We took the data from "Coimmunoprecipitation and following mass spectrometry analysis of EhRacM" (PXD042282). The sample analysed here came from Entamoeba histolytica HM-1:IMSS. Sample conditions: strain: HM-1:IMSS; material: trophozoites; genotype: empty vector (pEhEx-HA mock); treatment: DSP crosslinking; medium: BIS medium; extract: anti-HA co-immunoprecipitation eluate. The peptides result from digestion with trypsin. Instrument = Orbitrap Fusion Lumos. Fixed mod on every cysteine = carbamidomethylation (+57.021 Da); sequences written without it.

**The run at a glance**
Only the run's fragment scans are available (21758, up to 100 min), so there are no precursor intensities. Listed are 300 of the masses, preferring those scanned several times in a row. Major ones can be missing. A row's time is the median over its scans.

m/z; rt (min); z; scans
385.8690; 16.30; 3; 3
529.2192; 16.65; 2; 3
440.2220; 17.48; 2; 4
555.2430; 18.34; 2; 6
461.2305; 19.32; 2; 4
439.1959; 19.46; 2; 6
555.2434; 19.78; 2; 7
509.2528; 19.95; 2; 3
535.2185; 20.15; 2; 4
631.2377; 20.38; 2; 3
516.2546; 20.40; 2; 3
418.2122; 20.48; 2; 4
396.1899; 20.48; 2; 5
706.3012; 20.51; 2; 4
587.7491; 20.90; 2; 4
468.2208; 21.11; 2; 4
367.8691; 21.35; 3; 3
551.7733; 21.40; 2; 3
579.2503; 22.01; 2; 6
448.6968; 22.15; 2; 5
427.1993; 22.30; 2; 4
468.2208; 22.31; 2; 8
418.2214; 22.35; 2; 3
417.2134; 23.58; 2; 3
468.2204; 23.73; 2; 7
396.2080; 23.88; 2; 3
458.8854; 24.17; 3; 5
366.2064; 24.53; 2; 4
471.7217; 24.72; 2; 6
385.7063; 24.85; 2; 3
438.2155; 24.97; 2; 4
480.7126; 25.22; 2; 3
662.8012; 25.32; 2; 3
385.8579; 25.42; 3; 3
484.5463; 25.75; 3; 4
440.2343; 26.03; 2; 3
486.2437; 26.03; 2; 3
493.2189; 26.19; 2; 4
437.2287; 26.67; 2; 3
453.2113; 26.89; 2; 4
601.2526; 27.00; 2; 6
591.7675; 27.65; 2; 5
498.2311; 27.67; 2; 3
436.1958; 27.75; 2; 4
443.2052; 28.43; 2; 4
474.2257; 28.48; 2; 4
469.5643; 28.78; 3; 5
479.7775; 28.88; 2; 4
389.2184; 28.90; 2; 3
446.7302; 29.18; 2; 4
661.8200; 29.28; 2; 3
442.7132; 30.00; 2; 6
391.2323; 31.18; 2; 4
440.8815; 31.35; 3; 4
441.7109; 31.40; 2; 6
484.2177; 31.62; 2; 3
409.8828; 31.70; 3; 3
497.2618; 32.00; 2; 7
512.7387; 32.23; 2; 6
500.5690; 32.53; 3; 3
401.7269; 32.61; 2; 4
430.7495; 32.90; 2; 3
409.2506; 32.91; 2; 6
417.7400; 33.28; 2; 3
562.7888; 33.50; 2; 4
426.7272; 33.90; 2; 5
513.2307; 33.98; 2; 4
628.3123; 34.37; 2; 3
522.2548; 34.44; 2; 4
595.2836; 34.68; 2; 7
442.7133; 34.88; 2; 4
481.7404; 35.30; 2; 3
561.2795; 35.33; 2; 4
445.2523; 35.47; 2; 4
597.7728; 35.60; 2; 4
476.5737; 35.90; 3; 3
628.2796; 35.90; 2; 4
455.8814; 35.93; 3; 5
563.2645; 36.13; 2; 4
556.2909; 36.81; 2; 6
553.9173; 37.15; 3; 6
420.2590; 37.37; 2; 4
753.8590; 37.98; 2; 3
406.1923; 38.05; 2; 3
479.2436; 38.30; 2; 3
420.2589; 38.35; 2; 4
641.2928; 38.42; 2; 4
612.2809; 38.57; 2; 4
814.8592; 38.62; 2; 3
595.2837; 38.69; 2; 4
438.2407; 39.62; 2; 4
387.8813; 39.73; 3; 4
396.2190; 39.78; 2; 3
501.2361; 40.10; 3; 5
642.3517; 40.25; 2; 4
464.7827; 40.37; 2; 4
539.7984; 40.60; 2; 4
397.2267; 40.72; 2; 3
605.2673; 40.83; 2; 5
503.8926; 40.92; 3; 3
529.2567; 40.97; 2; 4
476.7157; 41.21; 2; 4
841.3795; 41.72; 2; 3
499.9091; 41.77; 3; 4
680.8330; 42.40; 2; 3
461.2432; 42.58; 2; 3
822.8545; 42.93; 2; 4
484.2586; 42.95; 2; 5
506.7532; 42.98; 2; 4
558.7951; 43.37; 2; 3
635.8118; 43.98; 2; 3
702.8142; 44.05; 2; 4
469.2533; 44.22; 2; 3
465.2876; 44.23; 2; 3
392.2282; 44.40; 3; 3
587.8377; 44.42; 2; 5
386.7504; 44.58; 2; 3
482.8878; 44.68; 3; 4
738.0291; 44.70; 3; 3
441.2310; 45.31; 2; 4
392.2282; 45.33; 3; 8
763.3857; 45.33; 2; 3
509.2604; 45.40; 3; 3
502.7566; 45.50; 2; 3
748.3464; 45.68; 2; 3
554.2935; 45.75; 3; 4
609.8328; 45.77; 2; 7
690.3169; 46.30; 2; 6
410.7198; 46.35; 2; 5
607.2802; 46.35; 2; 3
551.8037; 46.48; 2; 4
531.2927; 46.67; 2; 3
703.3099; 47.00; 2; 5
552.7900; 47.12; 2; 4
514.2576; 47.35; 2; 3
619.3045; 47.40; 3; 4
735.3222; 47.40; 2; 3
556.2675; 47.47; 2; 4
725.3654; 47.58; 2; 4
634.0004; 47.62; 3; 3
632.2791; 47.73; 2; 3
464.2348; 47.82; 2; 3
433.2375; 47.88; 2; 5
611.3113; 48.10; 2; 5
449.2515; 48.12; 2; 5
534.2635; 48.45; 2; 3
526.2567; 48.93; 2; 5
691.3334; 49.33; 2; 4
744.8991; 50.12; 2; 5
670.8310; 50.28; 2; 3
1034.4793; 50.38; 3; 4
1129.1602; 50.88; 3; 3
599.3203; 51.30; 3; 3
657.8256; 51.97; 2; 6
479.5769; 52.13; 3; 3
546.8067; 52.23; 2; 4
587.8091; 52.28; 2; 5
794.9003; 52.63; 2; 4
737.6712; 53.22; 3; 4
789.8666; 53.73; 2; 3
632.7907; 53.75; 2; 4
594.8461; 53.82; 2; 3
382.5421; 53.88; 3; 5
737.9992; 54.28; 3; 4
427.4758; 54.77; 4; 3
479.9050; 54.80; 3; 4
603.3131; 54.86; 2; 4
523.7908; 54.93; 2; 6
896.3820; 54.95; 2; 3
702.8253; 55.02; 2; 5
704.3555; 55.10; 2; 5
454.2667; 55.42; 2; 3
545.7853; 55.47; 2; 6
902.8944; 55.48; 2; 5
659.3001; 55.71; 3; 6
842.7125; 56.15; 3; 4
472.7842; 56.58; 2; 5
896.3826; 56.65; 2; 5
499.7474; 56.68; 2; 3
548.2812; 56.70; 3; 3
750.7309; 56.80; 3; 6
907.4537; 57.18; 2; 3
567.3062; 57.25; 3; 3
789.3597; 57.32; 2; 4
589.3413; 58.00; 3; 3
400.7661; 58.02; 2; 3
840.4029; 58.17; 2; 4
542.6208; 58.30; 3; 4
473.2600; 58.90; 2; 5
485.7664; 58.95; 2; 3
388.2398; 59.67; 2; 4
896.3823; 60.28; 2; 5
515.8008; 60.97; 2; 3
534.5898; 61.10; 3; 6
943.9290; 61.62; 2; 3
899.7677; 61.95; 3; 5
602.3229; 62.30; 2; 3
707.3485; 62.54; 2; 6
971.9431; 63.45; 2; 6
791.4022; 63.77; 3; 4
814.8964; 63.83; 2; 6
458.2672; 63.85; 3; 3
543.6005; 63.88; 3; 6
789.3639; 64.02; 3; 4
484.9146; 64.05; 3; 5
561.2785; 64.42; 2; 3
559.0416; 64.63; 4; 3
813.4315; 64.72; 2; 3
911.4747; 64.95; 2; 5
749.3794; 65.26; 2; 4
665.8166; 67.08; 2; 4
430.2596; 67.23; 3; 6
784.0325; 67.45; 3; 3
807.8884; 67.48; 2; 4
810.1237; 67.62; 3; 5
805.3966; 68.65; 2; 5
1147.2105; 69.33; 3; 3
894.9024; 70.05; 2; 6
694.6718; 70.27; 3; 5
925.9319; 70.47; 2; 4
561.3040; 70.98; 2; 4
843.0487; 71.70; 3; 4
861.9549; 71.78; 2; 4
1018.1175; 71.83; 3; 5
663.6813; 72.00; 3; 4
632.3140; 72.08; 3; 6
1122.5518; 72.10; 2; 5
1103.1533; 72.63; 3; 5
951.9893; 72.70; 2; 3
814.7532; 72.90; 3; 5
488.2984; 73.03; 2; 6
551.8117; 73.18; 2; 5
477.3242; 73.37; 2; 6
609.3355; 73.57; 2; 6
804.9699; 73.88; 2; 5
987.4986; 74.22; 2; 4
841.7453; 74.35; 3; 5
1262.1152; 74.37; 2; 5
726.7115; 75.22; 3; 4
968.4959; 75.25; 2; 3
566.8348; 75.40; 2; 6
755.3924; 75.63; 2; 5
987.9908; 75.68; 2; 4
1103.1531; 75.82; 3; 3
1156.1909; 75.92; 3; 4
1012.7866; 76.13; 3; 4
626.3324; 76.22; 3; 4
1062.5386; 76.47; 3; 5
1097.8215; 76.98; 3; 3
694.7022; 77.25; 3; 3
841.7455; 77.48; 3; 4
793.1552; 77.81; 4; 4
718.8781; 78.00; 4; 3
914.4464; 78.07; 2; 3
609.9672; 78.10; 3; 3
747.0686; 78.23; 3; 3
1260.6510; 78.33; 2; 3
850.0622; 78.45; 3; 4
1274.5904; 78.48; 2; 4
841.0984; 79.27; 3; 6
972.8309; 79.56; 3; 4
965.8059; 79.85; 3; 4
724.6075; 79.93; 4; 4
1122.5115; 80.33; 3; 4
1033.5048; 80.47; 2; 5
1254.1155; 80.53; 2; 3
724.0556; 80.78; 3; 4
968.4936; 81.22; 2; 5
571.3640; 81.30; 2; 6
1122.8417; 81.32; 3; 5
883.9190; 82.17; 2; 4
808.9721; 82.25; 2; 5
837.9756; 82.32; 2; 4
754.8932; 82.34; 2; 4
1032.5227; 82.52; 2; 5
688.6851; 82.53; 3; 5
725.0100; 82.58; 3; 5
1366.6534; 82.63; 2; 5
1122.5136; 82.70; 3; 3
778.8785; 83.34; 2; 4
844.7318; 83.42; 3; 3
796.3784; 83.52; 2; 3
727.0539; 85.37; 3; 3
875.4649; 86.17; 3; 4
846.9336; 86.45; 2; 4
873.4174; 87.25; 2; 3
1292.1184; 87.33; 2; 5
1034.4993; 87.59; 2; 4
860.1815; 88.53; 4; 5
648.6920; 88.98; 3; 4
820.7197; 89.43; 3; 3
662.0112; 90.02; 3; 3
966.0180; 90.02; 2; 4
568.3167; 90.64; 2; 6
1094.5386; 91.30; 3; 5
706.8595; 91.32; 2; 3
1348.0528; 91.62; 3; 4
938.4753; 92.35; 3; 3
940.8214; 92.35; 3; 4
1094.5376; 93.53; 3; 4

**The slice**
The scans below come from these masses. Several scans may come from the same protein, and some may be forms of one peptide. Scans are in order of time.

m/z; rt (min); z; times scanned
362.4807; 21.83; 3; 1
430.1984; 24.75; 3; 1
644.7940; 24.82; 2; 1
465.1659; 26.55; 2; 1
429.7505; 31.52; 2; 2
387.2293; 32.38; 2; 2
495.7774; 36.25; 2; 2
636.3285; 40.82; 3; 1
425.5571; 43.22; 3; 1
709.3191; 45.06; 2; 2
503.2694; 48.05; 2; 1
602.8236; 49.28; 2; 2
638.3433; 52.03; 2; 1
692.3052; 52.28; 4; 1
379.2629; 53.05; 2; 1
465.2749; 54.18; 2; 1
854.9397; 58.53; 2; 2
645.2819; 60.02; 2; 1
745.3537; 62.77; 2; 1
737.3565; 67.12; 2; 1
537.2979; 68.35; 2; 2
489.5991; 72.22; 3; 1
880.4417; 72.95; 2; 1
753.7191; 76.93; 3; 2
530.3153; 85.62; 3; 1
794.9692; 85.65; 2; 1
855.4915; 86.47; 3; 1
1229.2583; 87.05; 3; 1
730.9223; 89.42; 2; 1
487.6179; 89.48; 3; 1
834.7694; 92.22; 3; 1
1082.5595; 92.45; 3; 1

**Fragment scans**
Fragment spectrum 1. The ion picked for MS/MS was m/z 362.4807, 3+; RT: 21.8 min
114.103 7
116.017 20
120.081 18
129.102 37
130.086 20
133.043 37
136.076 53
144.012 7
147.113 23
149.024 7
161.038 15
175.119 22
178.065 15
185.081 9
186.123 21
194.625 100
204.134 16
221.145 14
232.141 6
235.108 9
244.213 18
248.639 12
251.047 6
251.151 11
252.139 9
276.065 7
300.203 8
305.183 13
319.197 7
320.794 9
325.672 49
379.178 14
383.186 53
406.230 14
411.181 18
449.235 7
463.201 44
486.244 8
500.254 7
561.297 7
Annotation: 120.081 (imm F); 133.043 (a_1); 175.119 (y_1); 194.625 (y_3(2+)); 252.139 (y_4(2+)); 276.065 (int. CD); 325.672 (y_5(2+)); 383.186 (y_6(2+)); 463.201 (y_7(2+)); 486.244 (y_4-NH3)
Proposed peptides:
  CCDFDGRR: secure, 99%

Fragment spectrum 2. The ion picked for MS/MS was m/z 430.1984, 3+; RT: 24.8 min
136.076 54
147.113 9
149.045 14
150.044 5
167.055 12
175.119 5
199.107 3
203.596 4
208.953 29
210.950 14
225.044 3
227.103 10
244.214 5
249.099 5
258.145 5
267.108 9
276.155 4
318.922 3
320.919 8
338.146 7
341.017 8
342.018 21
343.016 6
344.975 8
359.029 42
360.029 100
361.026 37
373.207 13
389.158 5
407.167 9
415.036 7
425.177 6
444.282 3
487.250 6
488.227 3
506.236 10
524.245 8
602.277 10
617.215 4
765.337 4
Annotation: 136.076 (imm Y); 147.113 (y_1); 249.099 (b_2-H2O); 258.145 (y_2-H2O); 267.108 (b_2); 276.155 (y_2); 338.146 (b_3); 373.207 (y_3); 407.167 (b_4-H2O); 425.177 (b_4); 487.250 (y_4); 506.236 (b_5-H2O); 524.245 (b_5); 602.277 (y_5); 765.337 (y_6)
Proposed peptides:
  EHASVYDNPEK: secure, 99%

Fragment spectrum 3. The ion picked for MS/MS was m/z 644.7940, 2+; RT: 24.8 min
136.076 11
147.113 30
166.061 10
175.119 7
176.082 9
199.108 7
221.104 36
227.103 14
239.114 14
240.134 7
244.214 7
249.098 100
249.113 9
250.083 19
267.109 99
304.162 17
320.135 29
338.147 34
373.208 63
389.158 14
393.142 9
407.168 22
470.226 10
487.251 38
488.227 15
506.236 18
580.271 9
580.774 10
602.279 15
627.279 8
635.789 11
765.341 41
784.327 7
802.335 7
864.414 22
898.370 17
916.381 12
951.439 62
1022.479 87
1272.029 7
The same neutral mass as scan 2, at another charge and at about the same time. Recurring here: that scan's b_2, b_3, y_1, y_3, y_4, y_5 and y_6.
Annotation: 136.076 (imm Y); 147.113 (y_1); 199.108 (int. PE-CO); 227.103 (int. PE); 239.114 (a_2); 249.098 (b_2-H2O); 267.109 (b_2); 320.135 (b_3-H2O); 338.147 (b_3); 373.208 (y_3); 393.142 (int. YDN); 407.168 (b_4-H2O); 470.226 (y_4-NH3); 487.251 (y_4); 506.236 (b_5-H2O); 580.271 (y_10(2+)); 580.774 (y_10(2+) M+1); 602.279 (y_5); 635.789 (parent-H2O(2+)); 765.341 (y_6); 784.327 (b_7-H2O); 802.335 (b_7); 864.414 (y_7); 898.370 (b_8-H2O); 916.381 (b_8); 951.439 (y_8); 1022.479 (y_9)
Proposed peptides:
  EHASVYDNPEK: secure, 99%

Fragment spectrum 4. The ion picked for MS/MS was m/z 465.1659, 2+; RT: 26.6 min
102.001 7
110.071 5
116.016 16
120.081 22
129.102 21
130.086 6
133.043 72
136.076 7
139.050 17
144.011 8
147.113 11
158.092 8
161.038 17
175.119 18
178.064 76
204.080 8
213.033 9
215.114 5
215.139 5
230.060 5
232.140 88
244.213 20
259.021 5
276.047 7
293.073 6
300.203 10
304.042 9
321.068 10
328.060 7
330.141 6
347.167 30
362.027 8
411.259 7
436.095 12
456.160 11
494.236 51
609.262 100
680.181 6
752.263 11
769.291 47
Annotation: 120.081 (imm F); 133.043 (a_1); 158.092 (y_1-NH3); 175.119 (y_1); 215.114 (y_2-NH3); 232.140 (y_2); 293.073 (a_2); 321.068 (b_2); 330.141 (y_3-NH3); 347.167 (y_3); 436.095 (b_3); 456.160 (parent-H2O(2+)); 494.236 (y_4); 609.262 (y_5); 680.181 (b_5-H2O); 752.263 (y_6-NH3); 769.291 (y_6)
Proposed peptides:
  CCDFDGR: secure, 99%

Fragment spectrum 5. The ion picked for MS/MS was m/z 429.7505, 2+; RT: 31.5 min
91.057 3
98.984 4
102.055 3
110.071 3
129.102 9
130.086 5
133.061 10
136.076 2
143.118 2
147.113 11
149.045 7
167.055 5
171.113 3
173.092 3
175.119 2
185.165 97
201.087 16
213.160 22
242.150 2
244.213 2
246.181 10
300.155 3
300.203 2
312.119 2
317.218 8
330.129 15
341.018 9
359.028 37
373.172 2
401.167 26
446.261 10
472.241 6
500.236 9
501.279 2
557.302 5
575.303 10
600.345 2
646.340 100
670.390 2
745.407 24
Annotation: 102.055 (imm E); 129.102 (y_1-H2O); 130.086 (y_1-NH3); 143.118 (int. VA-CO); 147.113 (y_1); 171.113 (int. VA); 173.092 (int. AE-CO); 185.165 (a_2); 201.087 (int. AE); 213.160 (b_2); 246.181 (y_2); 300.155 (int. VAE); 312.119 (int. AEE-H2O); 317.218 (y_3); 330.129 (int. AEE); 401.167 (int. AEEA); 446.261 (y_4); 575.303 (y_5); 646.340 (y_6); 745.407 (y_7)
Proposed peptides:
  LVAEEAVK: secure, 99%

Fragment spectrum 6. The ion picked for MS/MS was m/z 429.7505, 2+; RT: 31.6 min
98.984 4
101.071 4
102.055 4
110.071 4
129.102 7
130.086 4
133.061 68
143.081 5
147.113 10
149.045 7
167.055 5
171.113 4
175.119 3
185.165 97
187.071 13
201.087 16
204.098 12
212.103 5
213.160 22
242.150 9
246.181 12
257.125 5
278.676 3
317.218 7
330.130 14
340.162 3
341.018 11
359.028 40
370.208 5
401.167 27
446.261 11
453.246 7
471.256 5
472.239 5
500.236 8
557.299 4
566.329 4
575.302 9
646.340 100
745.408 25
Same precursor as scan 5 and at about the same time. Recurring here: that scan's b_2, y_1, y_2, y_3, y_4, y_5, y_6 and y_7.
Annotation: 102.055 (imm E); 129.102 (y_1-H2O); 130.086 (y_1-NH3); 147.113 (y_1); 171.113 (int. VA); 185.165 (a_2); 201.087 (int. AE); 213.160 (b_2); 246.181 (y_2); 317.218 (y_3); 330.130 (int. AEE); 401.167 (int. AEEA); 446.261 (y_4); 575.302 (y_5); 646.340 (y_6); 745.408 (y_7)
Proposed peptides:
  LVAEEAVK: secure, 99%

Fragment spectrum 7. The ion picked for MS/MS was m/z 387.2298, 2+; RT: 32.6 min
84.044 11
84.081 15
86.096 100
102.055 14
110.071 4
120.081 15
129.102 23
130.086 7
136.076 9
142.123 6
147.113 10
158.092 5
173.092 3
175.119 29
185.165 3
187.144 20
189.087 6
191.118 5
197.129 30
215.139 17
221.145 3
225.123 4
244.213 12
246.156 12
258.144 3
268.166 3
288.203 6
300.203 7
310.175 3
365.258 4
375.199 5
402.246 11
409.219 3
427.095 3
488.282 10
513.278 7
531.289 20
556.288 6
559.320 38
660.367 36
Annotation: 84.044 (imm E-H2O); 86.096 (imm L/I); 102.055 (imm E); 158.092 (y_1-NH3); 173.092 (int. TA); 175.119 (y_1); 187.144 (a_2); 197.129 (b_2-H2O); 215.139 (b_2); 246.156 (y_2); 268.166 (b_3-H2O); 375.199 (y_3); 488.282 (y_4); 559.320 (y_5); 660.367 (y_6)
Proposed peptides:
  ITALEAR: secure, 99%

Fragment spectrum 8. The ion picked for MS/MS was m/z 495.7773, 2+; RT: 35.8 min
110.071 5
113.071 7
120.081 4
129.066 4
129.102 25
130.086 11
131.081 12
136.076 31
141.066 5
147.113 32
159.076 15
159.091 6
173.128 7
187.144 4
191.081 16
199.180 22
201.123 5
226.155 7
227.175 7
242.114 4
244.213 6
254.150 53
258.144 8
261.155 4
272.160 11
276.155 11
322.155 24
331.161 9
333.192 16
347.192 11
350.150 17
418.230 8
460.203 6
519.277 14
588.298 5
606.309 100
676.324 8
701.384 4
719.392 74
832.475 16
Annotation: 129.102 (y_1-H2O); 130.086 (y_1-NH3); 131.081 (a_2); 141.066 (b_2-H2O); 147.113 (y_1); 159.076 (b_2); 173.128 (int. IS-CO); 199.180 (int. II-CO); 201.123 (int. IS); 227.175 (int. II); 254.150 (b_3-H2O); 258.144 (y_2-H2O); 272.160 (b_3); 276.155 (y_2); 331.161 (int. STAA); 347.192 (y_3); 418.230 (y_4); 519.277 (y_5); 588.298 (y_6-H2O); 606.309 (y_6); 701.384 (y_7-H2O); 719.392 (y_7); 832.475 (y_8)
Proposed peptides:
  GTIISTAAEK: secure, 99%

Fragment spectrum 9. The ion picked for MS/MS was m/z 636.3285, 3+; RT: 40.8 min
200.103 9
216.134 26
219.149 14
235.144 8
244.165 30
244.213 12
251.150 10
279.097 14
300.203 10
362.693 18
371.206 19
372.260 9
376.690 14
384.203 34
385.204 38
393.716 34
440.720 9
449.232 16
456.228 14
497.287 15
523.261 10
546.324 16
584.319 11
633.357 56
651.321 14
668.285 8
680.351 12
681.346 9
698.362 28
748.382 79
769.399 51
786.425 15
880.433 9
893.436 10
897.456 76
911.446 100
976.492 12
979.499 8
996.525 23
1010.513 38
Annotation: 200.103 (int. AQ); 216.134 (int. SK); 219.149 (a_2); 244.165 (y_2); 251.150 (int. HL); 279.097 (int. YD); 372.260 (y_3); 376.690 (b_7-NH3(2+)); 384.203 (b_3); 385.204 (b_7(2+)); 440.720 (b_8-NH3(2+)); 449.232 (b_8(2+)); 456.228 (y_8(2+)); 497.287 (b_4); 546.324 (y_5); 584.319 (b_5); 633.357 (y_6); 680.351 (b_6-H2O); 698.362 (b_6); 748.382 (y_7); 769.399 (b_7); 880.433 (b_8-NH3); 893.436 (y_8-H2O); 897.456 (b_8); 911.446 (y_8); 979.499 (b_9-NH3); 996.525 (b_9); 1010.513 (y_9)
Proposed peptides:
  FVHLSNAQVYDSSSKPK: secure, 99%

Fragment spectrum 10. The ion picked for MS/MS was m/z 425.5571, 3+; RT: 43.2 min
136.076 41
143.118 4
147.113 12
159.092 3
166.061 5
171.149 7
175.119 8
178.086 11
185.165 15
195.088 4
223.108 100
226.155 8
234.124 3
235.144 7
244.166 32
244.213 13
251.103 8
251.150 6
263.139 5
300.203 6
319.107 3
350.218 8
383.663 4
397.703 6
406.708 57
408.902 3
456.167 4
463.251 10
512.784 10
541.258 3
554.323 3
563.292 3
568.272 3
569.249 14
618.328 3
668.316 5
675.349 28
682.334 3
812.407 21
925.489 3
Annotation: 136.076 (imm Y); 147.113 (y_1); 195.088 (int. HG); 223.108 (a_2); 226.155 (y_2-H2O); 235.144 (int. YV-CO); 244.166 (y_2); 251.103 (b_2); 251.150 (int. IH); 263.139 (int. YV); 319.107 (int. GTC); 350.218 (int. VIH); 397.703 (y_7-H2O(2+)); 406.708 (y_7(2+)); 456.167 (int. HGTC); 463.251 (b_4); 512.784 (y_9(2+)); 618.328 (y_5); 675.349 (y_6); 812.407 (y_7); 925.489 (y_8)
Proposed peptides:
  SYVIHGTCLPK: secure, 99%

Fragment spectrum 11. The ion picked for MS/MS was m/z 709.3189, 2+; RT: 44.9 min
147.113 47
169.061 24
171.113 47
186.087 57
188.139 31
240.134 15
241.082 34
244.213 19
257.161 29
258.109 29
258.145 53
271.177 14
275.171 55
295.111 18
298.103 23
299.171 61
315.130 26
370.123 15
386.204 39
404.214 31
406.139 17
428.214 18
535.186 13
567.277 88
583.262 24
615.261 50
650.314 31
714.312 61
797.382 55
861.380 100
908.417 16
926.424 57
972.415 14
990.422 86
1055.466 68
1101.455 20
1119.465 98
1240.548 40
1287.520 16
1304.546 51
Annotation: 147.113 (y_1); 171.113 (b_2); 186.087 (int. GQ); 257.161 (y_2-H2O); 258.109 (int. QE); 258.145 (y_2-NH3); 271.177 (a_3); 275.171 (y_2); 295.111 (int. FM[Oxidation]); 299.171 (b_3); 315.130 (int. GQE); 386.204 (y_3-H2O); 404.214 (y_3); 428.214 (b_4); 567.277 (y_4); 615.261 (y_9-H2O(2+)); 650.314 (y_5-CH4SO); 714.312 (y_5); 797.382 (y_6-CH4SO); 861.380 (y_6); 926.424 (y_7-CH4SO); 972.415 (y_7-H2O); 990.422 (y_7); 1055.466 (y_8-CH4SO); 1101.455 (y_8-H2O); 1119.465 (y_8); 1240.548 (y_10-CH4SO); 1287.520 (y_10-NH3); 1304.546 (y_10)
Proposed peptides:
  LGQEEFM[Oxidation]YEQK: secure, 99%

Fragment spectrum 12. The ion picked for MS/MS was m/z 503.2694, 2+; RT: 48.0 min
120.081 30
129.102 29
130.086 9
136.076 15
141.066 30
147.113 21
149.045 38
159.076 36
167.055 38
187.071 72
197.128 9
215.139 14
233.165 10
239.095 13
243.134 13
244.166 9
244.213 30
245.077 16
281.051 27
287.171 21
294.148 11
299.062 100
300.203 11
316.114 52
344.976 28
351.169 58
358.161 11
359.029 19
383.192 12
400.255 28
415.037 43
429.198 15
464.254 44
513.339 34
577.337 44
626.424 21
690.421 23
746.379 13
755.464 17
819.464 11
Annotation: 129.102 (y_1-H2O); 130.086 (y_1-NH3); 147.113 (y_1); 159.076 (a_2); 187.071 (b_2); 287.171 (y_3-CH4SO); 294.148 (y_2); 316.114 (b_3); 351.169 (y_3); 358.161 (int. DEL); 400.255 (y_4-CH4SO); 429.198 (b_4); 464.254 (y_4); 513.339 (y_5-CH4SO); 577.337 (y_5); 626.424 (y_6-CH4SO); 690.421 (y_6); 755.464 (y_7-CH4SO); 819.464 (y_7)
Proposed peptides:
  ADELLIGM[Oxidation]K: secure, 99%

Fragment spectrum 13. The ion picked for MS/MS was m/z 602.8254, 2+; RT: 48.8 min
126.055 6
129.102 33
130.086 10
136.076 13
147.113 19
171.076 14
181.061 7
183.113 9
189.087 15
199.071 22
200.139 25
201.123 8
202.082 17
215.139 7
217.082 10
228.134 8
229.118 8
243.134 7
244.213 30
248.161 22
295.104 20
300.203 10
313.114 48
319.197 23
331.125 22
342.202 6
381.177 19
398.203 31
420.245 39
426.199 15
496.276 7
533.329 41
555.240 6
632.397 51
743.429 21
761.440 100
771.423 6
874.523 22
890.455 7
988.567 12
Annotation: 129.102 (y_1-H2O); 130.086 (y_1-NH3); 147.113 (y_1); 189.087 (a_2); 199.071 (b_2-H2O); 200.139 (int. NI-CO); 201.123 (int. EV-CO); 202.082 (int. SN); 215.139 (int. LT); 217.082 (b_2); 228.134 (int. NI); 229.118 (int. EV); 243.134 (int. IE); 248.161 (y_2); 313.114 (b_3-H2O); 319.197 (y_3); 331.125 (b_3); 342.202 (int. IEV); 420.245 (y_4); 426.199 (b_4-H2O); 533.329 (y_5); 555.240 (b_5-H2O); 632.397 (y_6); 743.429 (y_7-H2O); 761.440 (y_7); 874.523 (y_8); 988.567 (y_9)
Proposed peptides:
  ESNIEVLTATK: secure, 99%

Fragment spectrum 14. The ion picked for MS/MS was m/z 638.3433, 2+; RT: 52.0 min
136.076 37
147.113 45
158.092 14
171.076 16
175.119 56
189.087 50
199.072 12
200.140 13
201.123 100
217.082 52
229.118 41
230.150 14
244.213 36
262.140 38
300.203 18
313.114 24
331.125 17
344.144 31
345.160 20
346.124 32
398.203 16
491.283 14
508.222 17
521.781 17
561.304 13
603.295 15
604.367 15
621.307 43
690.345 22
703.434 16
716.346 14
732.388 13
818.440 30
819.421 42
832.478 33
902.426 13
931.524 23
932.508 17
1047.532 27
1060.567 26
Relative to scan 13, the neutral mass is about 71.04 Da heavier. Recurring here: scan 13's b_2 and b_3. Shifted by that mass: that scan's y_4 to 491.283 (y_5 here), y_5 to 604.367 (y_6 here), y_6 to 703.434 (y_7 here), y_7 to 832.478 (y_8 here).
Annotation: 189.087 (a_2); 199.072 (b_2-H2O); 200.140 (y_2-H2O); 201.123 (y_2-NH3); 217.082 (b_2); 313.114 (b_3-H2O); 331.125 (b_3); 491.283 (y_5); 604.367 (y_6); 703.434 (y_7); 832.478 (y_8)
Proposed peptides:
  ESNIEVLTATKA: secure, 99%
Likely interfering peptide: SEELKEWIDK (2+), giving 147.113 (y_1); 262.140 (y_2); 346.124 (b_3); 561.304 (y_4); 690.345 (y_5); 716.346 (b_6); 818.440 (y_6); 902.426 (b_7); 931.524 (y_7); 1060.567 (y_8)

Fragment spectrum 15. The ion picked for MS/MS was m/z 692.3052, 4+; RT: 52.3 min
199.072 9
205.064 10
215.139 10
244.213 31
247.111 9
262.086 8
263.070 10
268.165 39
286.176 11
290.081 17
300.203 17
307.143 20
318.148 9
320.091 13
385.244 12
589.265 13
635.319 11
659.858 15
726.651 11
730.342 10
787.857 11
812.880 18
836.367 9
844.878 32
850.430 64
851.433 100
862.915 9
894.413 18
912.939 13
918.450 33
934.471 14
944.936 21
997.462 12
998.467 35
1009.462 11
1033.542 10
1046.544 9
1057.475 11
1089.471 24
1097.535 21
Annotation: 307.143 (y_2); 318.148 (b_3); 320.091 (int. GM[Oxidation]D); 589.265 (b_6); 635.319 (y_5); 726.651 (y_17(3+)); 730.342 (y_11(2+)); 787.857 (y_12(2+)); 812.880 (y_13-CH4SO(2+)); 836.367 (y_13-NH3(2+)); 844.878 (y_13(2+)); 894.413 (y_14(2+)); 912.939 (y_15-CH4SO(2+)); 918.450 (y_7); 944.936 (y_15(2+)); 1009.462 (y_16(2+)); 1046.544 (y_8); 1057.475 (y_17-CH4SO(2+)); 1089.471 (y_17(2+))
Proposed peptides:
  LGM[Oxidation]DGVCETVNDEHM[Oxidation]KPWSQLCK: secure, 99%
Likely interfering peptide: ATIVM[Oxidation]PEFASTAK (2+), giving 286.176 (b_3); 385.244 (b_4); 850.430 (y_8); 997.462 (y_9)

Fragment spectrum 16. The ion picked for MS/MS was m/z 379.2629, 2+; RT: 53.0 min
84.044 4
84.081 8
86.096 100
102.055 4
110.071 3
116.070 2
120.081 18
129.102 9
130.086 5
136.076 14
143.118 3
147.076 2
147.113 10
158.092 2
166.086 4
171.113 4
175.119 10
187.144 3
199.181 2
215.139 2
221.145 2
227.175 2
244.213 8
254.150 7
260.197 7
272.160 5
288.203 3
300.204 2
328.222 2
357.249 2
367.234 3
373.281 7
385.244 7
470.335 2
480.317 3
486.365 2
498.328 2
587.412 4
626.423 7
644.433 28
Annotation: 84.081 (imm K-NH3); 86.096 (imm L/I); 129.102 (y_1-H2O); 130.086 (y_1-NH3); 143.118 (a_2); 147.113 (y_1); 171.113 (b_2); 187.144 (int. TI-CO); 199.181 (int. IL-CO); 215.139 (int. TI); 227.175 (int. IL); 254.150 (b_3-H2O); 260.197 (y_2); 272.160 (b_3); 328.222 (int. TIL); 357.249 (a_4); 367.234 (b_4-H2O); 373.281 (y_3); 385.244 (b_4); 470.335 (a_5); 480.317 (b_5-H2O); 486.365 (y_4); 498.328 (b_5); 587.412 (y_5); 626.423 (y_6-H2O); 644.433 (y_6)
Proposed peptides:
  IGTILLK: secure, 99%

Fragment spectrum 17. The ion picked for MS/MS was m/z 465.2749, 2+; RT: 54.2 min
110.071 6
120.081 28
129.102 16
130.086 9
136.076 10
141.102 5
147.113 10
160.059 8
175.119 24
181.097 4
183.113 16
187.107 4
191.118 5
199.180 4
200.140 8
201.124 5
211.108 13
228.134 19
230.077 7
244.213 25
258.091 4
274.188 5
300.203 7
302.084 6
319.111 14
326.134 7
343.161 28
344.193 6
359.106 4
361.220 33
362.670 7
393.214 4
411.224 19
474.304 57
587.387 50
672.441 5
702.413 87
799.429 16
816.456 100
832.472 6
Annotation: 175.119 (y_1); 183.113 (int. LS-H2O); 187.107 (int. SV); 200.140 (a_2); 201.124 (int. LS); 211.108 (b_2-NH3); 228.134 (b_2); 230.077 (int. ND); 274.188 (y_2); 326.134 (b_3-NH3); 343.161 (b_3); 344.193 (y_3-NH3); 361.220 (y_3); 474.304 (y_4); 587.387 (y_5); 702.413 (y_6); 799.429 (y_7-NH3); 816.456 (y_7)
Proposed peptides:
  INDLLSVR: secure, 99%

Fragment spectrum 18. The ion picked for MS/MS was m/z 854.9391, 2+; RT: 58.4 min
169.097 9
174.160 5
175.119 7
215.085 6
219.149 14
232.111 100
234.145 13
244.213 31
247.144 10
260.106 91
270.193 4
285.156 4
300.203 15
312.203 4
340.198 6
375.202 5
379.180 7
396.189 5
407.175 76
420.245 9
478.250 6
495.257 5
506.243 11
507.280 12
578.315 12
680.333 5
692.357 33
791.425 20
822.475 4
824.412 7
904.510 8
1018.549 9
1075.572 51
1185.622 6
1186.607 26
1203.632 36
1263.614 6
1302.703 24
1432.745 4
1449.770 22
Annotation: 219.149 (int. VF-CO); 232.111 (a_2); 234.145 (y_2); 247.144 (int. VF); 260.106 (b_2); 285.156 (int. VQG); 375.202 (int. FVQ); 379.180 (a_3); 407.175 (b_3); 420.245 (y_4); 478.250 (a_4); 506.243 (b_4); 507.280 (y_5); 578.315 (y_6); 692.357 (y_7); 791.425 (y_8); 904.510 (y_9); 1018.549 (y_10); 1075.572 (y_11); 1185.622 (y_12-H2O); 1186.607 (y_12-NH3); 1203.632 (y_12); 1302.703 (y_13); 1432.745 (y_14-NH3); 1449.770 (y_14)
Proposed peptides:
  CVFVQGNLVNASSVSK: secure, 99%

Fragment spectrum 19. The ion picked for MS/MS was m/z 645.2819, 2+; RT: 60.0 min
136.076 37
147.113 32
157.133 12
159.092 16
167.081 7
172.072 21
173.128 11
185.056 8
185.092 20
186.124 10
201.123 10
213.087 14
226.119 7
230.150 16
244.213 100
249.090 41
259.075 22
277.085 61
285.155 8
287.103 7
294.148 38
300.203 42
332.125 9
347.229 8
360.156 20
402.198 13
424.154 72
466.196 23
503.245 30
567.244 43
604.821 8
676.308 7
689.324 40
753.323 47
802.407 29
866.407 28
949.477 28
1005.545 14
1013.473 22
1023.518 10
Annotation: 147.113 (y_1); 159.092 (imm W); 213.087 (b_2-CH4SO); 230.150 (y_2-CH4SO); 249.090 (a_2); 259.075 (b_2-H2O); 277.085 (b_2); 294.148 (y_2); 360.156 (b_3-CH4SO); 402.198 (y_4-CH4SO); 424.154 (b_3); 466.196 (y_4); 503.245 (y_5-CH4SO); 567.244 (y_5); 689.324 (y_6-CH4SO); 753.323 (y_6); 802.407 (y_7-CH4SO); 866.407 (y_7); 949.477 (y_8-CH4SO); 1013.473 (y_8)
Proposed peptides:
  M[Oxidation]EFLWTGDM[Oxidation]K: secure, 99%

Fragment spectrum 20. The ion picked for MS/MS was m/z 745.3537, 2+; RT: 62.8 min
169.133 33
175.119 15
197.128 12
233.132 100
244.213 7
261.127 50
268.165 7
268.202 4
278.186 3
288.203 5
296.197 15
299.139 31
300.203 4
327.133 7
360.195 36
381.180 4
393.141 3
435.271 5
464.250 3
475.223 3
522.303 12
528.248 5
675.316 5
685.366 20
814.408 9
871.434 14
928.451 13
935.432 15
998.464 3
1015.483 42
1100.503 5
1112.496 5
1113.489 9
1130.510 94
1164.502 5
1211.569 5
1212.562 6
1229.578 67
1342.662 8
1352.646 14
Annotation: 175.119 (y_1); 197.128 (b_2-CH4SO); 233.132 (a_2); 261.127 (b_2); 288.203 (y_2); 296.197 (b_3-CH4SO); 360.195 (b_3); 435.271 (y_3); 475.223 (b_4); 522.303 (y_4); 685.366 (y_5); 814.408 (y_6); 928.451 (y_7); 998.464 (y_8-NH3); 1015.483 (y_8); 1112.496 (y_9-H2O); 1113.489 (y_9-NH3); 1130.510 (y_9); 1211.569 (y_10-H2O); 1212.562 (y_10-NH3); 1229.578 (y_10); 1342.662 (y_11)
Proposed peptides:
  M[Oxidation]LVDSNEYSFIR: secure, 99%
Likely interfering peptide: YYNDPYFFM[Oxidation]SK (2+), giving 327.133 (b_2); 381.180 (y_3); 528.248 (y_4); 675.316 (y_5); 935.432 (y_7); 1164.502 (y_9)

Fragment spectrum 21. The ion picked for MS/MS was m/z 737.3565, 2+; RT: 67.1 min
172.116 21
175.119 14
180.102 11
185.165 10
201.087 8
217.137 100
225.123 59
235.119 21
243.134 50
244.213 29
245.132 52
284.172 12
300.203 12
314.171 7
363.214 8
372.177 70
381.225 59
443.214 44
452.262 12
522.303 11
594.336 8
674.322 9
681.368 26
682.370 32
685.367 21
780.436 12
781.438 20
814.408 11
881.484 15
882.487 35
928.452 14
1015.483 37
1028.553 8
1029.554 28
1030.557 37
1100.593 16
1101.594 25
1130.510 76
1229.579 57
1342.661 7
Against scan 20, the neutral mass is about 15.99 Da lighter. Shared peaks include that scan's y_4, y_5, y_6, y_7, y_8, y_9, y_10 and y_11. Moved by the same mass: that scan's b_2 to 245.132.
Annotation: 175.119 (y_1); 217.137 (a_2); 245.132 (b_2); 522.303 (y_4); 685.367 (y_5); 814.408 (y_6); 928.452 (y_7); 1015.483 (y_8); 1130.510 (y_9); 1229.579 (y_10); 1342.661 (y_11)
Proposed peptides:
  MLVDSNEYSFIR: secure, 99%

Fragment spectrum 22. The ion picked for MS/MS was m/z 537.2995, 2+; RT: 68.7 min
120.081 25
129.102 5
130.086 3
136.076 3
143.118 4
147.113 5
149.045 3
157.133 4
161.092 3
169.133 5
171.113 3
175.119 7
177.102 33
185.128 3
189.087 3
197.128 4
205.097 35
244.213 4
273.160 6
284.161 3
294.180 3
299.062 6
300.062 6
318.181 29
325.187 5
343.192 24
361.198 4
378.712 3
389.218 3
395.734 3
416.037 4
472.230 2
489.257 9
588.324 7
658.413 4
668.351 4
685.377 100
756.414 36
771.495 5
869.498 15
Annotation: 120.081 (imm F); 157.133 (int. LA-CO); 169.133 (int. PV-CO); 175.119 (y_1); 177.102 (a_2); 185.128 (int. LA); 197.128 (int. PV); 205.097 (b_2); 318.181 (b_3); 325.187 (int. PVQ); 343.192 (y_5(2+)); 361.198 (y_2); 378.712 (y_6(2+)); 389.218 (b_4); 472.230 (y_3-NH3); 489.257 (y_3); 588.324 (y_4); 668.351 (y_5-NH3); 685.377 (y_5); 756.414 (y_6); 869.498 (y_7)
Proposed peptides:
  GFLAPVQWR: secure, 99%

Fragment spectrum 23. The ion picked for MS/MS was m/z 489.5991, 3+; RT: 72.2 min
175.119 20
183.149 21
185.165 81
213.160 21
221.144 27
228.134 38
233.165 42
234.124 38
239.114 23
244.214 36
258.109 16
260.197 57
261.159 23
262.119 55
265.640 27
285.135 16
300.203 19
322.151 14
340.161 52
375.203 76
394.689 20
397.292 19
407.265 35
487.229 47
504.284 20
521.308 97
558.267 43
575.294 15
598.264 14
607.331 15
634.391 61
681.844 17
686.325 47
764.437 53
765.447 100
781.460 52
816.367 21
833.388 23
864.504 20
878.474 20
Annotation: 228.134 (int. IN); 234.124 (int. NF-CO); 239.114 (int. TH); 260.197 (y_2); 261.159 (y_4(2+)); 262.119 (int. NF); 285.135 (int. HF); 322.151 (b_3-H2O); 340.161 (b_3); 375.203 (int. FIN); 407.265 (y_3); 487.229 (b_4); 504.284 (y_4-NH3); 521.308 (y_4); 558.267 (b_5); 634.391 (y_5); 686.325 (b_6); 764.437 (y_6-NH3); 781.460 (y_6); 816.367 (b_7-NH3); 833.388 (b_7)
Proposed peptides:
  TTHFAQFINFIK: secure, 99%

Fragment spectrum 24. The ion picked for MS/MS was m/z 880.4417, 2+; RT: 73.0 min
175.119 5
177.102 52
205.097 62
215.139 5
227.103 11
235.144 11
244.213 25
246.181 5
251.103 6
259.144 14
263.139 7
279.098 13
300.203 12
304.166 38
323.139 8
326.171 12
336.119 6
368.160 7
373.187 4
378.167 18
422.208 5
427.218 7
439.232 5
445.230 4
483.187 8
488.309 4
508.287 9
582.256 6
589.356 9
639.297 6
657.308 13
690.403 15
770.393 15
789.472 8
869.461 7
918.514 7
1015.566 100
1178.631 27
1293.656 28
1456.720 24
Annotation: 177.102 (a_2); 205.097 (b_2); 227.103 (int. PE); 235.144 (int. VY-CO); 246.181 (y_2); 251.103 (int. YD-CO); 263.139 (int. VY); 279.098 (int. YD); 304.166 (b_3); 326.171 (int. PEV); 378.167 (int. VYD); 427.218 (int. PEVT); 445.230 (int. TTEL); 488.309 (y_4); 508.287 (y_9(2+)); 582.256 (b_5); 589.356 (y_5); 657.308 (int. PEVTTE); 690.403 (y_6); 789.472 (y_7); 918.514 (y_8); 1015.566 (y_9); 1178.631 (y_10); 1293.656 (y_11); 1456.720 (y_12)
Proposed peptides:
  GFVYDYPEVTTELVK: secure, 99%

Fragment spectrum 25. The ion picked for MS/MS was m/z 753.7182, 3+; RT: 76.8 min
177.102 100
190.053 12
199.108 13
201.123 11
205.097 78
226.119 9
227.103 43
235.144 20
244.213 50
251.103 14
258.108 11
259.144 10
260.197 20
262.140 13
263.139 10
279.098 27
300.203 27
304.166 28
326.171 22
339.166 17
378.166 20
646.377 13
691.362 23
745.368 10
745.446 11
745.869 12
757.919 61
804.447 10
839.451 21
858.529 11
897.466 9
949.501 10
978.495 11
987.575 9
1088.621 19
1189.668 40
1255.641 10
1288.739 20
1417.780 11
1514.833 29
Compared with scan 24, this peptide measures about 499.26 Da heavier. Shared peaks include scan 24's b_2 and b_3. Moved by the same mass: that scan's y_2 to 745.446 (y_6 here), y_4 to 987.575 (y_8 here), y_5 to 1088.621 (y_9 here), y_6 to 1189.668 (y_10 here), y_7 to 1288.739 (y_11 here).
Annotation: 177.102 (a_2); 199.108 (int. PE-CO); 201.123 (int. VT); 205.097 (b_2); 227.103 (int. PE); 235.144 (int. VY-CO); 251.103 (int. YD-CO); 260.197 (y_2); 263.139 (int. VY); 279.098 (int. YD); 304.166 (b_3); 326.171 (int. PEV); 378.166 (int. VYD); 646.377 (y_5); 745.446 (y_6); 757.919 (y_13(2+)); 839.451 (y_14(2+)); 858.529 (y_7); 978.495 (y_16(2+)); 987.575 (y_8); 1088.621 (y_9); 1189.668 (y_10); 1288.739 (y_11); 1417.780 (y_12); 1514.833 (y_13)
Proposed peptides:
  GFVYDYPEVTTELVKEEIK: secure, 99%

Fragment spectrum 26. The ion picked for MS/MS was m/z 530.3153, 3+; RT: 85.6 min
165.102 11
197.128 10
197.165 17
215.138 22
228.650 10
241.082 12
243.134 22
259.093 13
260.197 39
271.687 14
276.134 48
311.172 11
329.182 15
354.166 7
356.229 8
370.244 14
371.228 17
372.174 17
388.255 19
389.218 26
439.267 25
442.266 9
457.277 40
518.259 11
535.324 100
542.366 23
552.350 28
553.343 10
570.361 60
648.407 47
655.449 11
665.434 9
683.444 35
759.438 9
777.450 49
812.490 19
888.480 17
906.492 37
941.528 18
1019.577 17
Annotation: 197.128 (int. TI-H2O); 215.138 (int. TI); 241.082 (int. EE-H2O); 243.134 (int. LE); 259.093 (int. EE); 260.197 (y_2); 276.134 (int. FQ); 311.172 (int. INT-H2O); 329.182 (int. INT); 354.166 (int. LEE-H2O); 356.229 (b_3); 370.244 (y_3-H2O); 371.228 (y_3-NH3); 372.174 (int. LEE); 388.255 (y_3); 389.218 (int. IFQ); 439.267 (b_4-H2O); 442.266 (int. INTI); 457.277 (b_4); 518.259 (int. EIFQ); 535.324 (y_4); 542.366 (a_5); 552.350 (b_5-H2O); 570.361 (b_5); 648.407 (y_5); 655.449 (a_6); 665.434 (b_6-H2O); 683.444 (b_6); 759.438 (y_6-H2O); 777.450 (y_6); 812.490 (b_7); 888.480 (y_7-H2O); 906.492 (y_7); 941.528 (b_8); 1019.577 (y_8)
Proposed peptides:
  KINTILEEIFQIK: secure, 99%

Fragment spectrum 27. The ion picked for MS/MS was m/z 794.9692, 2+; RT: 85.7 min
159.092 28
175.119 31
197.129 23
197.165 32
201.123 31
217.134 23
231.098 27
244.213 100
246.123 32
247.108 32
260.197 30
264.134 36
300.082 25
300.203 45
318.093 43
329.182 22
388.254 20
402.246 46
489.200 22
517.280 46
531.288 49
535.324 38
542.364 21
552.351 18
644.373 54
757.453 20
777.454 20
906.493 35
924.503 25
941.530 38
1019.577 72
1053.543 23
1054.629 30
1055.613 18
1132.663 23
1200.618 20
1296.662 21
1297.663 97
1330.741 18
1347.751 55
The same neutral mass as scan 26, in a different charge state and at about the same time. The peaks in common include that scan's b_8, y_2, y_3, y_4, y_6, y_7 and y_8.
Annotation: 260.197 (y_2); 329.182 (int. INT); 388.254 (y_3); 535.324 (y_4); 552.351 (b_5-H2O); 777.454 (y_6); 906.493 (y_7); 924.503 (b_8-NH3); 941.530 (b_8); 1019.577 (y_8); 1132.663 (y_9); 1347.751 (y_11)
Proposed peptides:
  KINTILEEIFQIK: secure, 99%

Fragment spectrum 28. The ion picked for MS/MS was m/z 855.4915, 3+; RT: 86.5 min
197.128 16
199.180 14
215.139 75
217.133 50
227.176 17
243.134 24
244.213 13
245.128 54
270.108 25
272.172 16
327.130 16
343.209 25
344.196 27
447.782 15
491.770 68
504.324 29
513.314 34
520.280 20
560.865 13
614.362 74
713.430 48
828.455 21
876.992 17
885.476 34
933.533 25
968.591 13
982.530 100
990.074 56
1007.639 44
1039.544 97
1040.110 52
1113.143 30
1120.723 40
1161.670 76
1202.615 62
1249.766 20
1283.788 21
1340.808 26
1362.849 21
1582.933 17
Annotation: 199.180 (int. IL-CO); 215.139 (a_2); 217.133 (int. PF-CO); 227.176 (int. IL); 243.134 (b_2); 245.128 (int. PF); 270.108 (int. PGD); 272.172 (y_2); 327.130 (int. GPGD); 343.209 (y_3); 344.196 (int. PFV); 491.770 (y_10(2+)); 513.314 (y_5); 520.280 (y_11(2+)); 614.362 (y_6); 713.430 (y_7); 828.455 (y_8); 876.992 (y_17(2+)); 885.476 (y_9); 933.533 (y_18(2+)); 968.591 (b_8); 982.530 (y_10); 990.074 (y_19(2+)); 1039.544 (y_11); 1113.143 (y_21(2+)); 1161.670 (y_22(2+)); 1202.615 (y_12); 1249.766 (b_11); 1362.849 (b_12); 1582.933 (b_14)
Proposed peptides:
  ELPFVILRPAIIYGPGDVTGIAPR: secure, 99%

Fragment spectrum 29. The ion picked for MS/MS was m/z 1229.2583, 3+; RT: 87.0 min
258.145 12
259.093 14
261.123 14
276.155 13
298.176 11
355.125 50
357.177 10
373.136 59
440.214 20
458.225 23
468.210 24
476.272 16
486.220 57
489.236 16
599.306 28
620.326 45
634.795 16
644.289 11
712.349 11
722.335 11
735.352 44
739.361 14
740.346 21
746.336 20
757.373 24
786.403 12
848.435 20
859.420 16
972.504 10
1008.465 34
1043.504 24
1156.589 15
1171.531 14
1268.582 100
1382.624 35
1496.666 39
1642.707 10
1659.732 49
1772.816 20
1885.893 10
Annotation: 258.145 (y_2-H2O); 259.093 (b_2); 261.123 (int. PY); 276.155 (y_2); 298.176 (int. PLS); 355.125 (b_3-H2O); 357.177 (int. ENL); 373.136 (b_3); 458.225 (a_4); 468.210 (b_4-H2O); 476.272 (y_4); 486.220 (b_4); 489.236 (int. PYLD); 599.306 (b_5); 620.326 (y_6); 634.795 (y_11(2+)); 735.352 (y_7); 739.361 (b_7-H2O); 740.346 (b_7-NH3); 746.336 (int. PYLDQE); 757.373 (b_7); 848.435 (y_8); 1008.465 (y_9); 1171.531 (y_10); 1268.582 (y_11); 1382.624 (y_12); 1496.666 (y_13); 1642.707 (y_14-NH3); 1659.732 (y_14); 1772.816 (y_15); 1885.893 (y_16)
Proposed peptides:
  EENLIGTPLSPYLDQELLYNNPYCIDGSSIEK isolated at M+1: probable, 95%

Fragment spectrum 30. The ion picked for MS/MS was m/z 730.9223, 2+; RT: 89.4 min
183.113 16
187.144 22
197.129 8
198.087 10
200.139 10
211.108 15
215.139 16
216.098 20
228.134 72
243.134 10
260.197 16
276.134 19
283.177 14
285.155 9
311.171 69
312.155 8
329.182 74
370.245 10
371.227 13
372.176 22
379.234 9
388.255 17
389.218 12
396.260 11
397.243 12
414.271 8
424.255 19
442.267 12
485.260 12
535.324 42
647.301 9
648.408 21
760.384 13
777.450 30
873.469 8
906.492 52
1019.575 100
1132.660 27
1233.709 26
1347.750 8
Against scan 27, the neutral mass is about 128.09 Da lighter. Recurring here: that scan's y_2, y_3, y_4, y_6, y_7, y_8, y_9 and y_11.
Annotation: 187.144 (int. TI-CO); 197.129 (int. TI-H2O); 198.087 (int. NT-H2O); 200.139 (a_2); 211.108 (b_2-NH3); 215.139 (int. TI); 216.098 (int. NT); 228.134 (b_2); 243.134 (int. LE); 260.197 (y_2); 276.134 (int. FQ); 311.171 (b_3-H2O); 312.155 (b_3-NH3); 329.182 (b_3); 370.245 (y_3-H2O); 371.227 (y_3-NH3); 372.176 (int. LEE); 388.255 (y_3); 389.218 (int. IFQ); 414.271 (a_4); 424.255 (b_4-H2O); 442.267 (b_4); 485.260 (int. ILEE); 535.324 (y_4); 648.408 (y_5); 777.450 (y_6); 906.492 (y_7); 1019.575 (y_8); 1132.660 (y_9); 1233.709 (y_10); 1347.750 (y_11)
Proposed peptides:
  INTILEEIFQIK: secure, 99%

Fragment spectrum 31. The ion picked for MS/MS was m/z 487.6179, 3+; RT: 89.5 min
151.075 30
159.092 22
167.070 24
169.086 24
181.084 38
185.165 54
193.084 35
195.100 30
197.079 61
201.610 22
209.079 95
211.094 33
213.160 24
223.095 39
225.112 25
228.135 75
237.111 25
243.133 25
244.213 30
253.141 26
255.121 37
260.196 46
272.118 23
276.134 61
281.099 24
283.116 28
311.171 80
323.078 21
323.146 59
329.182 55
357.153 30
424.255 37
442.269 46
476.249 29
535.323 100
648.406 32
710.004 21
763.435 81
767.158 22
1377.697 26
Same neutral mass as scan 30, at another charge and at about the same time. Shared peaks include that scan's b_2, b_3, b_4, y_2, y_4 and y_5.
Annotation: 228.135 (b_2); 260.196 (y_2); 311.171 (b_3-H2O); 329.182 (b_3); 424.255 (b_4-H2O); 442.269 (b_4); 535.323 (y_4); 648.406 (y_5)
Proposed peptides:
  INTILEEIFQIK: secure, 99%

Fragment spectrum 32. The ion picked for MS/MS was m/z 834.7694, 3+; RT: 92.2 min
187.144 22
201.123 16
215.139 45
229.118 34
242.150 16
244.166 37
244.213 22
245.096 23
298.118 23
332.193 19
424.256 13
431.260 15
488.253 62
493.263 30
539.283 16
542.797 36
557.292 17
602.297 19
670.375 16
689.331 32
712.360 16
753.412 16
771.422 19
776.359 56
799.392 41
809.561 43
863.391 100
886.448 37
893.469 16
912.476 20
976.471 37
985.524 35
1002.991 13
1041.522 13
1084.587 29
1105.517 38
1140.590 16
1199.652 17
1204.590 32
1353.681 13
Annotation: 187.144 (a_2); 201.123 (int. LS); 215.139 (b_2); 229.118 (int. VE); 244.166 (y_2); 245.096 (int. PM[Oxidation]); 424.256 (y_4-CH4SO); 488.253 (y_4); 557.292 (int. PSVSSV); 602.297 (y_5); 689.331 (y_6); 712.360 (y_7-CH4SO); 753.412 (b_8-H2O); 771.422 (b_8); 776.359 (y_7); 799.392 (y_8-CH4SO); 863.391 (y_8); 912.476 (y_9-CH4SO); 976.471 (y_9); 1041.522 (y_10-CH4SO); 1105.517 (y_10); 1140.590 (y_11-CH4SO); 1199.652 (b_12); 1204.590 (y_11)
Proposed peptides:
  ITPSVSSVITDVVVELSSSNPM[Oxidation]PK: secure, 99%

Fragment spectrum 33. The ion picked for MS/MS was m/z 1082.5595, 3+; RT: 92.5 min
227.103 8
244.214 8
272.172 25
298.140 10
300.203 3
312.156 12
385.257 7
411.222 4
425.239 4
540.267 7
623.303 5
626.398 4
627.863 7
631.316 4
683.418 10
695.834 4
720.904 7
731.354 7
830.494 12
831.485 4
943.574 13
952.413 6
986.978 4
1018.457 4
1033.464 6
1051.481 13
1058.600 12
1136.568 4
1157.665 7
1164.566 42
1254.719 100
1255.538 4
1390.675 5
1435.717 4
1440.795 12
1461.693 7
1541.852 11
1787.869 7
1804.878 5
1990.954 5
Annotation: 227.103 (int. PE); 272.172 (y_2); 298.140 (int. PEA); 312.156 (int. PVD); 385.257 (y_3); 411.222 (int. LPEA); 425.239 (int. PVDL); 540.267 (int. PEALE); 626.398 (y_5); 627.863 (y_11(2+)); 631.316 (b_11(2+)); 683.418 (y_6); 695.834 (b_12(2+)); 720.904 (y_12(2+)); 731.354 (b_13(2+)); 830.494 (y_7); 943.574 (y_8); 952.413 (b_8); 986.978 (b_17-H2O(2+)); 1033.464 (b_9-H2O); 1051.481 (b_9); 1058.600 (y_9); 1136.568 (a_10); 1157.665 (y_10); 1164.566 (b_10); 1254.719 (y_11); 1390.675 (b_12); 1440.795 (y_12); 1461.693 (b_13); 1541.852 (y_13); 1787.869 (b_16-NH3); 1804.878 (b_16); 1990.954 (b_17)
Proposed peptides:
  TFSYTNHTVLPEALETWPVDLFGQLLPR isolated at M+1: probable, 90%

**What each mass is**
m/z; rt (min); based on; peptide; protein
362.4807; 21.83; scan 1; CCDFDGRR; Uncharacterized protein (C4M083)
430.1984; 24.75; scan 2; EHASVYDNPEK; NAD-dependent epimerase/dehydratase domain-containing protein (C4M882)
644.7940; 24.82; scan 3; EHASVYDNPEK; NAD-dependent epimerase/dehydratase domain-containing protein (C4M882)
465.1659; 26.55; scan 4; CCDFDGR; Uncharacterized protein (C4M083)
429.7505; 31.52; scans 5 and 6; LVAEEAVK; NAD-dependent epimerase/dehydratase domain-containing protein (C4M882)
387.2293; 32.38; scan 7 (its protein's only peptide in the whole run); ITALEAR; Uncharacterized protein (C4M769) (rests on one peptide)
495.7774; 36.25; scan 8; GTIISTAAEK; NAD-dependent epimerase/dehydratase domain-containing protein (C4M882)
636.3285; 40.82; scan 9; FVHLSNAQVYDSSSKPK; NAD-dependent epimerase/dehydratase domain-containing protein (C4M882)
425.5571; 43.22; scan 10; SYVIHGTCLPK; Uncharacterized protein (C4M083)
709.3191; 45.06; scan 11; LGQEEFM[Oxidation]YEQK; NAD-dependent epimerase/dehydratase domain-containing protein (C4M882)
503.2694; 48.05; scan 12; ADELLIGM[Oxidation]K; NAD-dependent epimerase/dehydratase domain-containing protein (C4M882)
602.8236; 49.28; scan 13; ESNIEVLTATK; ABM domain-containing protein (C4M1L5)
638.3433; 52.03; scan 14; ESNIEVLTATKA; ABM domain-containing protein (C4M1L5)
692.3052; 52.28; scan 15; LGM[Oxidation]DGVCETVNDEHM[Oxidation]KPWSQLCK; NAD-dependent epimerase/dehydratase domain-containing protein (C4M882)
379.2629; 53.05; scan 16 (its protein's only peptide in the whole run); IGTILLK; Small nuclear ribonucleoprotein E (C4LW37) (rests on one peptide)
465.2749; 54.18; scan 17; INDLLSVR; Uncharacterized protein (C4M083)
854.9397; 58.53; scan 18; CVFVQGNLVNASSVSK; NAD-dependent epimerase/dehydratase domain-containing protein (C4M882)
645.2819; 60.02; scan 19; M[Oxidation]EFLWTGDM[Oxidation]K; NAD-dependent epimerase/dehydratase domain-containing protein (C4M882)
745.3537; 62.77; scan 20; M[Oxidation]LVDSNEYSFIR; NAD-dependent epimerase/dehydratase domain-containing protein (C4M882)
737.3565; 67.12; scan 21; MLVDSNEYSFIR; NAD-dependent epimerase/dehydratase domain-containing protein (C4M882)
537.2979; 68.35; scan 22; GFLAPVQWR; Uncharacterized protein (C4M083)
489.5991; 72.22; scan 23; TTHFAQFINFIK; ABM domain-containing protein (C4M1L5)
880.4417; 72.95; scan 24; GFVYDYPEVTTELVK; NAD-dependent epimerase/dehydratase domain-containing protein (C4M882)
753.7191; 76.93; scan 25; GFVYDYPEVTTELVKEEIK; NAD-dependent epimerase/dehydratase domain-containing protein (C4M882)
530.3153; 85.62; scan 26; KINTILEEIFQIK; NAD-dependent epimerase/dehydratase domain-containing protein (C4M882)
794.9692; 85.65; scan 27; KINTILEEIFQIK; NAD-dependent epimerase/dehydratase domain-containing protein (C4M882)
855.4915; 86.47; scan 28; ELPFVILRPAIIYGPGDVTGIAPR; NAD-dependent epimerase/dehydratase domain-containing protein (C4M882)
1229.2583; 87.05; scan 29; EENLIGTPLSPYLDQELLYNNPYCIDGSSIEK isolated at M+1; NAD-dependent epimerase/dehydratase domain-containing protein (C4M882)
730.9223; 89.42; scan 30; INTILEEIFQIK; NAD-dependent epimerase/dehydratase domain-containing protein (C4M882)
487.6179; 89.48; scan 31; INTILEEIFQIK; NAD-dependent epimerase/dehydratase domain-containing protein (C4M882)
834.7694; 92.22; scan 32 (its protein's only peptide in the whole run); ITPSVSSVITDVVVELSSSNPM[Oxidation]PK; HEXA (rests on one peptide)
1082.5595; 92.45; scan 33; TFSYTNHTVLPEALETWPVDLFGQLLPR isolated at M+1; -

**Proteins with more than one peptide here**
- Scans 1, 4, 10, 17 and 22: 5 peptides of Uncharacterized protein (EHI_004880, C4M083). These scans cover residues 74-81, 118-128 and 171-187 of its 245 residues.
- Scans 2, 3, 5, 6, 8, 9, 11, 12, 15, 18, 19, 20, 21, 24, 25, 26, 27, 28, 29, 30 and 31: 16 peptides of NAD-dependent epimerase/dehydratase domain-containing protein (EHI_098800, C4M882). These scans cover residues 19-30, 45-71, 91-101, 108-115, 121-137, 156-188, 202-211, 252-264, 269-333 and 335-353 of its 365 residues.
- Scans 13, 14 and 23: 3 peptides of ABM domain-containing protein (EHI_085050, C4M1L5). These scans cover residues 67-78 and 84-95 of its 95 residues.